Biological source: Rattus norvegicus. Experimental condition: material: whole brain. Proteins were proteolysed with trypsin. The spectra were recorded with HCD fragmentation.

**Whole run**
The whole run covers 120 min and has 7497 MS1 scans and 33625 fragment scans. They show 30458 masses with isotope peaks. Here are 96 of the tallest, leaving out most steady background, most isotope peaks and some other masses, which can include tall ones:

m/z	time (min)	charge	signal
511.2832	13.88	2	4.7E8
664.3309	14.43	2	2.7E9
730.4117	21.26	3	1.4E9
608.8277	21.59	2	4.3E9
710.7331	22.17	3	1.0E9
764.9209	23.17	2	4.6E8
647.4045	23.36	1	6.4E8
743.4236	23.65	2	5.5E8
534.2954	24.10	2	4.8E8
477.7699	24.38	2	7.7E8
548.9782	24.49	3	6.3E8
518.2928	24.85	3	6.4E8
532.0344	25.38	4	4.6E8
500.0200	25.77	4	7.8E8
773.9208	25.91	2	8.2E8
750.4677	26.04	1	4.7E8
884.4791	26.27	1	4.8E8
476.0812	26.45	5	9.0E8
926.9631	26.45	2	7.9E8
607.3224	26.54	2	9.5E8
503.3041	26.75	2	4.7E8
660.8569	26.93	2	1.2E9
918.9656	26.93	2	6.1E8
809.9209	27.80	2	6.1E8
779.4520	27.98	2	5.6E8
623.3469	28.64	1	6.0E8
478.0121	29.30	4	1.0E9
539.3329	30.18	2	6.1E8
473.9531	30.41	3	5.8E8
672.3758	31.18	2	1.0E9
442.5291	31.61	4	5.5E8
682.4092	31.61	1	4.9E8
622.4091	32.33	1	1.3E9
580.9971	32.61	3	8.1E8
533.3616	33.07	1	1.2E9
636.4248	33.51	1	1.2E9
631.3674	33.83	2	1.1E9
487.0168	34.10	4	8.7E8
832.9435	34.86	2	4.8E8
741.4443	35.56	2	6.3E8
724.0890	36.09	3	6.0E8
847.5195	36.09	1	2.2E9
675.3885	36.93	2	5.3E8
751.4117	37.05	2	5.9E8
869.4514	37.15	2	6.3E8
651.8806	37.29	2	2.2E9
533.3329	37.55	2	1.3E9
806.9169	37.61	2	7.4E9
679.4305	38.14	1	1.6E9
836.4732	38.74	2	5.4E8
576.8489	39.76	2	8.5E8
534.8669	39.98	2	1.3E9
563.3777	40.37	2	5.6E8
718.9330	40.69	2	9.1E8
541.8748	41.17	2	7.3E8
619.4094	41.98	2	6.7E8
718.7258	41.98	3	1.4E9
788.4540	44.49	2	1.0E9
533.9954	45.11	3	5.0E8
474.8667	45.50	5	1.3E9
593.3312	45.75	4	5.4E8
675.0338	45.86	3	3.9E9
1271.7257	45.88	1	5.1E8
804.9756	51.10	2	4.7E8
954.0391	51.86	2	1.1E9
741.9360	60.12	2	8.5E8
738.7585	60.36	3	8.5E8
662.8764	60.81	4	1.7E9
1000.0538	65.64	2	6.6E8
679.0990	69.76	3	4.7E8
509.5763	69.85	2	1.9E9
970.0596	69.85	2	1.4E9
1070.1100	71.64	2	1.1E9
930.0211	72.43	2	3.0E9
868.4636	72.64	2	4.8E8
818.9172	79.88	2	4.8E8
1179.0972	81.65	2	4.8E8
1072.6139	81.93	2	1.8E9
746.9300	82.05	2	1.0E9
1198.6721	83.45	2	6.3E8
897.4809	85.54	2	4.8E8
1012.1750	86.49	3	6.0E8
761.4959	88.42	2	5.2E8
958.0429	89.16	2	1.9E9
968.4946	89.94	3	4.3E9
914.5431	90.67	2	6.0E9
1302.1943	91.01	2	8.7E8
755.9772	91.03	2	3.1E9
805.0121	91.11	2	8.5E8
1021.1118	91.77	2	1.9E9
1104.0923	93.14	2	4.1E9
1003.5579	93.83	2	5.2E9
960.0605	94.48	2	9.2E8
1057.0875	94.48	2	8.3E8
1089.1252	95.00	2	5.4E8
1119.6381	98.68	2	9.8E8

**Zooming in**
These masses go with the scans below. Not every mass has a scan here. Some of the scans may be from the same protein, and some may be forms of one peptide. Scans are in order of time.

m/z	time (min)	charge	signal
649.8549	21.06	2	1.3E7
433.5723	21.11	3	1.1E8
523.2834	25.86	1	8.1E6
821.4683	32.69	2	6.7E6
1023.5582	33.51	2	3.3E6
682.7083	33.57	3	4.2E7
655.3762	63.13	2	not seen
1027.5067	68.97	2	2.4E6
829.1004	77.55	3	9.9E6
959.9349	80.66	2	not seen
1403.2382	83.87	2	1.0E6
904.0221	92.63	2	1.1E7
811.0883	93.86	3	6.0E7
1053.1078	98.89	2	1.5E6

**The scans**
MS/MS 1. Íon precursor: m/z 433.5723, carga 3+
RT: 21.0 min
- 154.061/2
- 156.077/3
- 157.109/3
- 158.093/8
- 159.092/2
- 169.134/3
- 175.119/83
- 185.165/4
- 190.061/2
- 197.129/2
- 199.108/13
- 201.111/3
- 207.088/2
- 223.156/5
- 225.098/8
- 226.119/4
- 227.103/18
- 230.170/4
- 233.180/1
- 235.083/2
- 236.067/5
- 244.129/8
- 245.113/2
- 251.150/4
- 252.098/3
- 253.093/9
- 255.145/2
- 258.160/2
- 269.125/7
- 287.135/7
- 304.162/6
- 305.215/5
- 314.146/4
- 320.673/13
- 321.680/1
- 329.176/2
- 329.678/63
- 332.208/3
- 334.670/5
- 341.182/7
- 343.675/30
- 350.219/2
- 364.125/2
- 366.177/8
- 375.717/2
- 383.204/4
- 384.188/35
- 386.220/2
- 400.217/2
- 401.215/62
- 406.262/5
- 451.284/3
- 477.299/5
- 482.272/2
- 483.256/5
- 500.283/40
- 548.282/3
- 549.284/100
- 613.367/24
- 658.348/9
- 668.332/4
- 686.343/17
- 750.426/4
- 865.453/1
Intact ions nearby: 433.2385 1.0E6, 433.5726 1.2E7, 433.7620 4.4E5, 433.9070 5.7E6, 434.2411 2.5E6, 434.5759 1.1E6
Proposed peptide: [TMTpro]-EDHLVPER
Certainty: very high, 99%
Interpreted peaks:
  175.119 y1
  304.162 y2
  401.215 y3
  201.111 y3 2+
  500.283 y4
  613.367 y5
  750.426 y6
  375.717 y6 2+
  865.453 y7
  549.284 b2
  686.343 b3
  343.675 b3 2+
  400.217 b4 2+
  157.109 y1-H2O
  158.093 y1-NH3
  287.135 y2-NH3
  383.204 y3-H2O
  384.188 y3-NH3
  482.272 y4-H2O
  483.256 y4-NH3
  668.332 b3-H2O
  334.670 b3-H2O 2+
  406.262 a1
  658.348 a3
  169.134 int. VP-CO
  197.129 int. VP
  199.108 int. PE-CO
  223.156 int. HL-CO
  225.098 int. DH-CO
  227.103 int. PE
  251.150 int. HL
  253.093 int. DH
  350.219 int. HLV
  366.177 int. DHL
  305.215 whole tag

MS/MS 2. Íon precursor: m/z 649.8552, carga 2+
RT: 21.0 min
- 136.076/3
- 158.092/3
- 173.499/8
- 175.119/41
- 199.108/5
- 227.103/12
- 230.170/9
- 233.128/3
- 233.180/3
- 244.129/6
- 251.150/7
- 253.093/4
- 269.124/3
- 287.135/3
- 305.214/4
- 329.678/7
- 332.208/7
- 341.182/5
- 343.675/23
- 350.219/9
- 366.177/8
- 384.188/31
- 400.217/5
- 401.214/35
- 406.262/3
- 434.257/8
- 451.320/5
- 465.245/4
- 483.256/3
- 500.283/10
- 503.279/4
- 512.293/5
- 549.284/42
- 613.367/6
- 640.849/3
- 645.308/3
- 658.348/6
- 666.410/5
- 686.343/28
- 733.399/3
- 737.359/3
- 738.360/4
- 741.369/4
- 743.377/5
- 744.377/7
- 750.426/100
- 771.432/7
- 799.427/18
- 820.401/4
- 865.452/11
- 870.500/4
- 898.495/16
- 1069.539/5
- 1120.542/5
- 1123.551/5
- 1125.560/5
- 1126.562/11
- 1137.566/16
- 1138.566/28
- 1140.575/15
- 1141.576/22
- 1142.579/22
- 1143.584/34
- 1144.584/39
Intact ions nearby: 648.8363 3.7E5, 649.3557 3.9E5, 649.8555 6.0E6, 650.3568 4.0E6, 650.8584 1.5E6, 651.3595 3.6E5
The same neutral mass as scan 1, in a different charge state and at about the same time. Recurring here: scan 1's b3, b4 2+, y1, y3, y4, y5, y6 and y7.
Proposed peptide: [TMTpro]-EDHLVPER
Certainty: very high, 99%
Interpreted peaks:
  175.119 y1
  401.214 y3
  500.283 y4
  613.367 y5
  750.426 y6
  865.452 y7
  434.257 b1
  549.284 b2
  686.343 b3
  799.427 b4
  400.217 b4 2+
  898.495 b5
  158.092 y1-NH3
  287.135 y2-NH3
  384.188 y3-NH3
  483.256 y4-NH3
  733.399 y6-NH3
  406.262 a1
  658.348 a3
  771.432 a4
  870.500 a5
  640.849 p-H2O 2+
  199.108 int. PE-CO
  227.103 int. PE
  251.150 int. HL
  253.093 int. DH
  350.219 int. HLV
  366.177 int. DHL
  465.245 int. DHLV
  305.214 whole tag

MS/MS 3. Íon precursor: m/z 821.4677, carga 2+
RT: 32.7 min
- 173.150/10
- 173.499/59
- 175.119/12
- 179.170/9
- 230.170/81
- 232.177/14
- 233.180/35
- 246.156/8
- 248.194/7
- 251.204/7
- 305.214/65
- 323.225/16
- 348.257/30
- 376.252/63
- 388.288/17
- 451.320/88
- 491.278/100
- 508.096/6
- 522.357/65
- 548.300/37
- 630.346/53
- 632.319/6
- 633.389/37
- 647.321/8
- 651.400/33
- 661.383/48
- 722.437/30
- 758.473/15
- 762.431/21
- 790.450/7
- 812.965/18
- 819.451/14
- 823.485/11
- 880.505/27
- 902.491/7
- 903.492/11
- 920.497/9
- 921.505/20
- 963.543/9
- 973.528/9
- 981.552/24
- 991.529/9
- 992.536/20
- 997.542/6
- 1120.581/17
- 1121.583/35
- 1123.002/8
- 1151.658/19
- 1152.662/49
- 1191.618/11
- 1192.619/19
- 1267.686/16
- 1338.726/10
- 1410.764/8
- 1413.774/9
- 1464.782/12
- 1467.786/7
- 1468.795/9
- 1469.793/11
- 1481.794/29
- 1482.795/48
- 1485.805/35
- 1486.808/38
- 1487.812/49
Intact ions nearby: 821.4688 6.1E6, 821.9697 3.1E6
Proposed peptide: [TMTpro]-ADGLTGTAEAK[TMTpro]
Certainty: very high, 99%
Interpreted peaks:
  451.320 y1
  522.357 y2
  651.400 y3
  722.437 y4
  823.485 y5
  880.505 y6
  981.552 y7
  1151.658 y9
  376.252 b1
  491.278 b2
  548.300 b3
  661.383 b4
  762.431 b5
  819.451 b6
  920.497 b7
  991.529 b8
  1120.581 b9
  1191.618 b10
  633.389 y3-H2O
  963.543 y7-H2O
  902.491 b7-H2O
  973.528 b8-H2O
  348.257 a1
  305.214 whole tag

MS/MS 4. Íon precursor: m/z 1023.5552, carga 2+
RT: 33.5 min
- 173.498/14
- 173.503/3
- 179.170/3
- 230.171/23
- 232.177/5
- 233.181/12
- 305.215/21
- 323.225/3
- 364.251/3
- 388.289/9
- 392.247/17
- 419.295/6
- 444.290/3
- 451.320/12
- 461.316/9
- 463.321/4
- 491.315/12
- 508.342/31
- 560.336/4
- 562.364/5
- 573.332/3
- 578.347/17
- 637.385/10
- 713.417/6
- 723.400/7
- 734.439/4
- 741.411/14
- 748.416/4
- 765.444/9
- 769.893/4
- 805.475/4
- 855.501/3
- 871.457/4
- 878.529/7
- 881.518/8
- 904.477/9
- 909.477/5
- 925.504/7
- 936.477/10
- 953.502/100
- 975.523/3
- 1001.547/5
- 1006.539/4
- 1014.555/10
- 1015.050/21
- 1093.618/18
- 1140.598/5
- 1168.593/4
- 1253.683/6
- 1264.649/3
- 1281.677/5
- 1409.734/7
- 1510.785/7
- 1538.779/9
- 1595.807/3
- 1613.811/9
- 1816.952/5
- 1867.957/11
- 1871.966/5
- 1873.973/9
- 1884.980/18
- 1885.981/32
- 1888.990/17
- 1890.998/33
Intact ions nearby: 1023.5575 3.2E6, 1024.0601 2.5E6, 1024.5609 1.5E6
Proposed peptide: [TMTpro]-REFTDSQLQEGK[TMTpro]
Certainty: very high, 99%
Interpreted peaks:
  451.320 y1
  508.342 y2
  637.385 y3
  765.444 y4
  878.529 y5
  1093.618 y7
  461.316 b1
  953.502 b5
  1168.593 b7
  1281.677 b8
  1409.734 b9
  1538.779 b10
  769.893 b10 2+
  1595.807 b11
  491.315 y2-NH3
  748.416 y4-NH3
  573.332 b2-NH3
  936.477 b5-NH3
  1264.649 b8-NH3
  562.364 a2
  925.504 a5
  1140.598 a7
  1253.683 a8
  1510.785 a10
  1014.555 p-H2O 2+
  1015.050 p-NH3 2+
  305.215 whole tag

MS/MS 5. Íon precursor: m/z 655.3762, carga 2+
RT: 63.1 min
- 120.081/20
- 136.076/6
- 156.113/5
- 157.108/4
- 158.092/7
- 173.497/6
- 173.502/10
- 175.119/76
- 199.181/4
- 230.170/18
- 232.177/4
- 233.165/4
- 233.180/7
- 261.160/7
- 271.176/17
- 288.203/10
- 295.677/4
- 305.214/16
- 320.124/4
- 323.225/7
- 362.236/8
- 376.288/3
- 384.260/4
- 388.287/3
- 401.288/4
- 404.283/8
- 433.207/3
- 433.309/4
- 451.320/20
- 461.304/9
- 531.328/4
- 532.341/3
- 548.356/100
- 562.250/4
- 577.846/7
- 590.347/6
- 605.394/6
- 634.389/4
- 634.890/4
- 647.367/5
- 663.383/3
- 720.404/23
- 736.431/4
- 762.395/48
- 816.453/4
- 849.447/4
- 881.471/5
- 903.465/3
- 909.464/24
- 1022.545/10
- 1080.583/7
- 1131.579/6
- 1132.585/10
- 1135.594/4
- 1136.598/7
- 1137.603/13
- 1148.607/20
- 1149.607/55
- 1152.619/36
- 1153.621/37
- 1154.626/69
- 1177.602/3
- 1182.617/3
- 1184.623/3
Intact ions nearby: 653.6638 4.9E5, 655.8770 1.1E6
Proposed peptide: [TMTpro]-GVEGDFLIR
Certainty: very high, 99%
Interpreted peaks:
  175.119 y1
  288.203 y2
  401.288 y3
  548.356 y4
  663.383 y5
  720.404 y6
  849.447 y7
  362.236 b1
  461.304 b2
  590.347 b3
  647.367 b4
  762.395 b5
  909.464 b6
  1022.545 b7
  157.108 y1-H2O
  158.092 y1-NH3
  271.176 y2-NH3
  384.260 y3-NH3
  531.328 y4-NH3
  433.309 a2
  881.471 a6
  233.165 int. FL-CO
  261.160 int. FL
  320.124 int. GDF
  433.207 int. GDFL
  120.081 imm(F)
  305.214 whole tag

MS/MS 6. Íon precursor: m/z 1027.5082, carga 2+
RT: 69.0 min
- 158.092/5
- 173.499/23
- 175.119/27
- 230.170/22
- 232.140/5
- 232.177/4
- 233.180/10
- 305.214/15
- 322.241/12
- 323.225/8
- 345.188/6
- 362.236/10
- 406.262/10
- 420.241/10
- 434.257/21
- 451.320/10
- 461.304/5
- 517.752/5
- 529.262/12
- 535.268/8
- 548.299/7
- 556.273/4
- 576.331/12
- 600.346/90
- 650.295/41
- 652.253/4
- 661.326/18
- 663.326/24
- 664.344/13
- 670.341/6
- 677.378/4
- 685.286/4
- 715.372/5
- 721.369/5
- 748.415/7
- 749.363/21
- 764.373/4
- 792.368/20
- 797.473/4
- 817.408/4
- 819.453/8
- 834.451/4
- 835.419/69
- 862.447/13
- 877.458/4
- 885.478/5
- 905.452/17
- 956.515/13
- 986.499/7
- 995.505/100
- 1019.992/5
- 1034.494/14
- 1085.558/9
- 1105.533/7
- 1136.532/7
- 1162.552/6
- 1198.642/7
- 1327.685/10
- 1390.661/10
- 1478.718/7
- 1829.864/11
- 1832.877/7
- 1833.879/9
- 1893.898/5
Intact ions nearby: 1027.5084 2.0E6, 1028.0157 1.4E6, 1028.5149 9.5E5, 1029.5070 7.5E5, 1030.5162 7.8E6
Proposed peptide: [TMTpro]-ENDEIEAGIDGVVSM[Oxidation]R
Certainty: very high, 99%
Interpreted peaks:
  175.119 y1
  664.344 y6
  434.257 b1
  548.299 b2
  663.326 b3
  792.368 b4
  905.452 b5
  1034.494 b6
  1105.533 b7
  1162.552 b8
  1390.661 b10
  158.092 y1-NH3
  345.188 y3-CH4SO
  600.346 y6-CH4SO
  715.372 y7-CH4SO
  885.478 y9-CH4SO
  956.515 y10-CH4SO
  1085.558 y11-CH4SO
  1198.642 y12-CH4SO
  1327.685 y13-CH4SO
  406.262 a1
  764.373 a4
  877.458 a5
  995.505 p-CH4SO 2+
  305.214 whole tag

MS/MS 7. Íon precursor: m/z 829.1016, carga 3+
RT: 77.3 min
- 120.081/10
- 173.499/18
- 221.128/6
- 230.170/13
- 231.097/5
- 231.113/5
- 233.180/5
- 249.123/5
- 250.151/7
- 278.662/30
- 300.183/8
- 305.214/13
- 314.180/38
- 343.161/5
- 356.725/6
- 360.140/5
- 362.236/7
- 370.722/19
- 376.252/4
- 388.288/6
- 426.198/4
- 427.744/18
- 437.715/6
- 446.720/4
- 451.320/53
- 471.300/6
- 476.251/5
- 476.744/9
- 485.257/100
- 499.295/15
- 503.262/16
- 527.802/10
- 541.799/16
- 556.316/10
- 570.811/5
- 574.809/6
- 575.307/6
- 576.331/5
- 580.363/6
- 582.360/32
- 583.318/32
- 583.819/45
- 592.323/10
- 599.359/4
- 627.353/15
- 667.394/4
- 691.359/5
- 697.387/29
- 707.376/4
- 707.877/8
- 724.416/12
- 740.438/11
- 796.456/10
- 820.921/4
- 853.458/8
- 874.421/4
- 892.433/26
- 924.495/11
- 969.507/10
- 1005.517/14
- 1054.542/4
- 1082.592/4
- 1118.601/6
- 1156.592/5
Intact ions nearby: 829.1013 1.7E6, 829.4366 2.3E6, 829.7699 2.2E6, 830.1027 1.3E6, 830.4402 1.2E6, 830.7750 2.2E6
Proposed peptide: [TMTpro]-GHGALNDLTFTEEVDMK[TMTpro]
Certainty: very high, 99%
Interpreted peaks:
  451.320 y1
  582.360 y2
  697.387 y3
  796.456 y4
  1054.542 y6
  362.236 b1
  499.295 b2
  250.151 b2 2+
  556.316 b3
  278.662 b3 2+
  627.353 b4
  314.180 b4 2+
  740.438 b5
  370.722 b5 2+
  427.744 b6 2+
  969.507 b7
  485.257 b7 2+
  1082.592 b8
  541.799 b8 2+
  592.323 b9 2+
  476.251 b7-H2O 2+
  476.744 b7-NH3 2+
  583.318 b9-H2O 2+
  707.376 b11-H2O 2+
  471.300 a2
  599.359 a4
  221.128 int. TF-CO
  231.097 int. TE
  231.113 int. TF-H2O
  249.123 int. TF
  343.161 int. LND
  360.140 int. TEE
  120.081 imm(F)
  305.214 whole tag
  583.819 b9-H2O 2+ 13C

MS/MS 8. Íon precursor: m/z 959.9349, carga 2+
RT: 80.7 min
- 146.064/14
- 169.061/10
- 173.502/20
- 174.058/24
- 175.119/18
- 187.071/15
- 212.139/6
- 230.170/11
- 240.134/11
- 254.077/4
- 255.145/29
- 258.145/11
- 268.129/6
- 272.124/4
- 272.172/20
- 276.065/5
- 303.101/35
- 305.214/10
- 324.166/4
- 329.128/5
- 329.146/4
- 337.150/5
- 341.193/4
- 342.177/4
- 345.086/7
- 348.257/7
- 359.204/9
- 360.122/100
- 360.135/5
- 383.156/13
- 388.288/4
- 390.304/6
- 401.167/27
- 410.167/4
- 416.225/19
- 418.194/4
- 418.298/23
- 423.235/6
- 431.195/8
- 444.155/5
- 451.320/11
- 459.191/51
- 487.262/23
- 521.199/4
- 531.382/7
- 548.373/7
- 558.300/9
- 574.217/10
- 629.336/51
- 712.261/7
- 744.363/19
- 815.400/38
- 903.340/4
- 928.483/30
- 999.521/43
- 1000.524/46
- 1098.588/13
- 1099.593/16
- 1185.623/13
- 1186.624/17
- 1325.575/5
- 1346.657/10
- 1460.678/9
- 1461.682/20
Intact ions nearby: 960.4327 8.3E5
Proposed peptide: [Acetyl]-MEGVDC[Carbamidomethyl]SVALADAAAGSPR
Certainty: very high, 99%
Interpreted peaks:
  175.119 y1
  272.172 y2
  359.204 y3
  416.225 y4
  487.262 y5
  558.300 y6
  629.336 y7
  744.363 y8
  815.400 y9
  928.483 y10
  999.521 y11
  1098.588 y12
  1185.623 y13
  1460.678 y15
  174.058 b1
  303.101 b2
  360.122 b3
  459.191 b4
  574.217 b5
  255.145 y2-NH3
  341.193 y3-H2O
  342.177 y3-NH3
  146.064 a1
  431.195 a4
  169.061 int. EG-H2O
  187.071 int. EG
  240.134 int. SVA-H2O
  258.145 int. SVA
  272.124 int. GVD
  276.065 int. DC[Carbamidomethyl]
  329.146 int. ADAA
  401.167 int. EGVD
  1000.524 y11 13C
  1099.593 y12 13C
  1186.624 y13 13C

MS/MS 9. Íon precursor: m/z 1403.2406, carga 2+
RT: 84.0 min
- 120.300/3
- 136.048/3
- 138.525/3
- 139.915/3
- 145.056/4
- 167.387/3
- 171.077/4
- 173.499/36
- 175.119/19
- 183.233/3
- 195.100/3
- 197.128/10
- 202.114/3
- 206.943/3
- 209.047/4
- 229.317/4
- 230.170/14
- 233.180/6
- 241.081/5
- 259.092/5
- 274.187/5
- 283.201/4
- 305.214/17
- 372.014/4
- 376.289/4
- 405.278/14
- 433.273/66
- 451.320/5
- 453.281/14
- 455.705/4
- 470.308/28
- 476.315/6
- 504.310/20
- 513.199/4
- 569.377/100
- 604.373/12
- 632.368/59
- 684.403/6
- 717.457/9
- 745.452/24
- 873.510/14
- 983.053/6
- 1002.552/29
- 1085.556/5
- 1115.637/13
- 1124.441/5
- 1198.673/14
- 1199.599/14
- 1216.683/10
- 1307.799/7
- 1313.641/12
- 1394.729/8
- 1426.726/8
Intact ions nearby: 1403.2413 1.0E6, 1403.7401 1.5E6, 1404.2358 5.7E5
Proposed peptide: [TMTpro]-QAQLQELTYLNGGSENADVPVVR
Certainty: very high, 99%
Interpreted peaks:
  175.119 y1
  274.187 y2
  470.308 y4
  569.377 y5
  684.403 y6
  1085.556 y10
  1199.599 y12
  1313.641 y13
  1426.726 y14
  433.273 b1
  504.310 b2
  632.368 b3
  745.452 b4
  873.510 b5
  1002.552 b6
  1115.637 b7
  1216.683 b8
  453.281 y4-NH3
  1198.673 b8-H2O
  405.278 a1
  476.315 a2
  604.373 a3
  717.457 a4
  1394.729 p-NH3 2+
  197.128 int. VP
  305.214 whole tag

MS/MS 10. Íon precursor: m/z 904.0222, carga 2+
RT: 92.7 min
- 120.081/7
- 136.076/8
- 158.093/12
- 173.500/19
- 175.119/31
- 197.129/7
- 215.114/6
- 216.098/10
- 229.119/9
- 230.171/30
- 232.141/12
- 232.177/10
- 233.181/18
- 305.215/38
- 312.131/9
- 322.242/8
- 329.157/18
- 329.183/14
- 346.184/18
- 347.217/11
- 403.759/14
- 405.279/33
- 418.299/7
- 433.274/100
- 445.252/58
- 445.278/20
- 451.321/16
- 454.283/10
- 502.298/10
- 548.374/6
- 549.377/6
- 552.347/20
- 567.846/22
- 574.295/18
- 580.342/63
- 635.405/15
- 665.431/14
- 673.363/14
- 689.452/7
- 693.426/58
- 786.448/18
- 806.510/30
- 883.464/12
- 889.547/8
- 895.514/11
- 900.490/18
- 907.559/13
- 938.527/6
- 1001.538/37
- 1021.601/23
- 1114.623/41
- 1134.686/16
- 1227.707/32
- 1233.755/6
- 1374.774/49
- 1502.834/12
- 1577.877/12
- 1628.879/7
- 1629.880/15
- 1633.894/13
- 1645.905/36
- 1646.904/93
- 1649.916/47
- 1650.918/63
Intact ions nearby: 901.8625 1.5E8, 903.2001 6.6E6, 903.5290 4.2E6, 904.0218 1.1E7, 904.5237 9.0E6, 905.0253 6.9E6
Proposed peptide: [TMTpro]-QFLLTNLVEVNGR
Certainty: very high, 99%
Interpreted peaks:
  175.119 y1
  232.141 y2
  346.184 y3
  445.252 y4
  574.295 y5
  673.363 y6
  786.448 y7
  900.490 y8
  1001.538 y9
  1114.623 y10
  1227.707 y11
  1374.774 y12
  433.274 b1
  580.342 b2
  693.426 b3
  806.510 b4
  907.559 b5
  1021.601 b6
  1134.686 b7
  1233.755 b8
  158.093 y1-NH3
  215.114 y2-NH3
  329.157 y3-NH3
  883.464 y8-NH3
  889.547 b5-H2O
  405.279 a1
  552.347 a2
  665.431 a3
  895.514 p-NH3 2+
  216.098 int. TN
  229.119 int. VE
  329.183 int. LTN
  120.081 imm(F)
  305.215 whole tag

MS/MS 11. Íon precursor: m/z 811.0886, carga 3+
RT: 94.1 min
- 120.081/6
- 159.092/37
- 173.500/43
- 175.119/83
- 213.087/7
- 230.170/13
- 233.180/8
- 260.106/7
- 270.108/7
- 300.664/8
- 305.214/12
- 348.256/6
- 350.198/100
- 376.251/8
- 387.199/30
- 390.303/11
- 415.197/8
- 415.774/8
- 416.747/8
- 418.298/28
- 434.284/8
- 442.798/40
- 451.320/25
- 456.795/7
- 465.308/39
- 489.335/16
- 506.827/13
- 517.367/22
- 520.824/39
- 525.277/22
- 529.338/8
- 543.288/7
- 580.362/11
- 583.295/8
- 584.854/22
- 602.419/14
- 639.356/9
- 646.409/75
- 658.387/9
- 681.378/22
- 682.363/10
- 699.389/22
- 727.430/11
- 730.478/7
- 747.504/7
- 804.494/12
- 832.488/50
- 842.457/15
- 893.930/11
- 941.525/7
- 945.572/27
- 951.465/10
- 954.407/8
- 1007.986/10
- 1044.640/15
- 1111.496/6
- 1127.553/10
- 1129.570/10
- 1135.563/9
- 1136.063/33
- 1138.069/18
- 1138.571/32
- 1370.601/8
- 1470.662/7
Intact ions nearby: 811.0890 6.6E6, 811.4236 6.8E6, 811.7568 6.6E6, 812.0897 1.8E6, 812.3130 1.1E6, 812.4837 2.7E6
Proposed peptide: [TMTpro]-LVEWIVMQC[Carbamidomethyl]GPDVGRPDR
Certainty: very high, 99%
Interpreted peaks:
  175.119 y1
  387.199 y3
  300.664 y5 2+
  699.389 y6
  350.198 y6 2+
  418.298 b1
  517.367 b2
  646.409 b3
  832.488 b4
  945.572 b5
  1044.640 b6
  583.295 y5-NH3
  681.378 y6-H2O
  682.363 y6-NH3
  951.465 y9-NH3
  1111.496 y10-NH3
  1370.601 y12-NH3
  390.303 a1
  804.494 a4
  213.087 int. PD
  260.106 int. MQ
  270.108 int. GPD
  415.197 int. VEW
  525.277 int. PDVGR
  159.092 imm(W)
  305.214 whole tag

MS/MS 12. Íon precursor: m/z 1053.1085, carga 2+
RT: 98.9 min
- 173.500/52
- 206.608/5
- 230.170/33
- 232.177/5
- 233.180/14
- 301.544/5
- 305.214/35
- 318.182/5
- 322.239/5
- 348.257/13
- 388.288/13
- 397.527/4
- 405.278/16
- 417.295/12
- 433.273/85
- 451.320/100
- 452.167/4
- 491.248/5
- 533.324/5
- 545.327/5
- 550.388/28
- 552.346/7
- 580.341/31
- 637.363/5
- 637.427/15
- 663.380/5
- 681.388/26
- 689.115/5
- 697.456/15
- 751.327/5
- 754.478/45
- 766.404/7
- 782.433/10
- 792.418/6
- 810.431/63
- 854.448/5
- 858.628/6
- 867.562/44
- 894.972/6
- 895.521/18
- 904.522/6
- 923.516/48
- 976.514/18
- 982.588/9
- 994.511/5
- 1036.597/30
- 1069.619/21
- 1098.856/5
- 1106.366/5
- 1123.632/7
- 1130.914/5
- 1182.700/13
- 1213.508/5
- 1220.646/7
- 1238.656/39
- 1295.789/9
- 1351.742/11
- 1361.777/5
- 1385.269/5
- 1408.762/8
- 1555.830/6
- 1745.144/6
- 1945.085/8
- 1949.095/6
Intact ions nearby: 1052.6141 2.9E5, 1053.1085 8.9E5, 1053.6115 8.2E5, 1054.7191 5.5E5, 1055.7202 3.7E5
Proposed peptide: [TMTpro]-QFTELLSDIGFVK[TMTpro]
Certainty: very high, 99%
Interpreted peaks:
  451.320 y1
  550.388 y2
  697.456 y3
  754.478 y4
  867.562 y5
  982.588 y6
  1069.619 y7
  1182.700 y8
  1295.789 y9
  433.273 b1
  580.341 b2
  681.388 b3
  810.431 b4
  923.516 b5
  1036.597 b6
  1123.632 b7
  1238.656 b8
  1351.742 b9
  1408.762 b10
  1555.830 b11
  663.380 b3-H2O
  792.418 b4-H2O
  1220.646 b8-H2O
  405.278 a1
  552.346 a2
  782.433 a4
  895.521 a5
  318.182 int. IGF
  491.248 int. FTEL
  305.214 whole tag

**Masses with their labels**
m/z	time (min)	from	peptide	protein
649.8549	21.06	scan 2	[TMTpro]-EDHLVPER	Itih3
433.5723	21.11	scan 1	[TMTpro]-EDHLVPER	Itih3
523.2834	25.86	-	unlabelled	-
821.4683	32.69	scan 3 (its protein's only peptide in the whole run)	[TMTpro]-ADGLTGTAEAK[TMTpro]	Agap1 (rests on one peptide)
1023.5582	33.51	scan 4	[TMTpro]-REFTDSQLQEGK[TMTpro]	Tagln
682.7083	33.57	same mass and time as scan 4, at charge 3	[TMTpro]-REFTDSQLQEGK[TMTpro]	Tagln
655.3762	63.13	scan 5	[TMTpro]-GVEGDFLIR	Nck2
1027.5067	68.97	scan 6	[TMTpro]-ENDEIEAGIDGVVSM[Oxidation]R	Fahd1
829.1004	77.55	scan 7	[TMTpro]-GHGALNDLTFTEEVDMK[TMTpro]	Itih3
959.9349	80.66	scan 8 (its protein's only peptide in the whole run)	[Acetyl]-MEGVDC[Carbamidomethyl]SVALADAAAGSPR	Tbcc (rests on one peptide)
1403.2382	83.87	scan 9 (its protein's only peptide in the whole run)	[TMTpro]-QAQLQELTYLNGGSENADVPVVR	Khdrbs3 (rests on one peptide)
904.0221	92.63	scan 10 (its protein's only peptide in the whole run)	[TMTpro]-QFLLTNLVEVNGR	Abhd11 (rests on one peptide)
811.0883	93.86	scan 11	[TMTpro]-LVEWIVMQC[Carbamidomethyl]GPDVGRPDR	Tagln
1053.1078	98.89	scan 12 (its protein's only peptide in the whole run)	[TMTpro]-QFTELLSDIGFVK[TMTpro]	Dhx57 (rests on one peptide)

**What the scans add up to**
- Scans 1, 2 and 7: 2 peptides of Inter-alpha-trypsin inhibitor heavy chain H3 (Itih3, Q63416). These scans cover residues 378-385 and 521-537 of its 887 residues.
- Scans 4 and 11: 2 peptides of Transgelin (Tagln, P31232). These scans cover residues 30-47 and 161-172 of its 201 residues.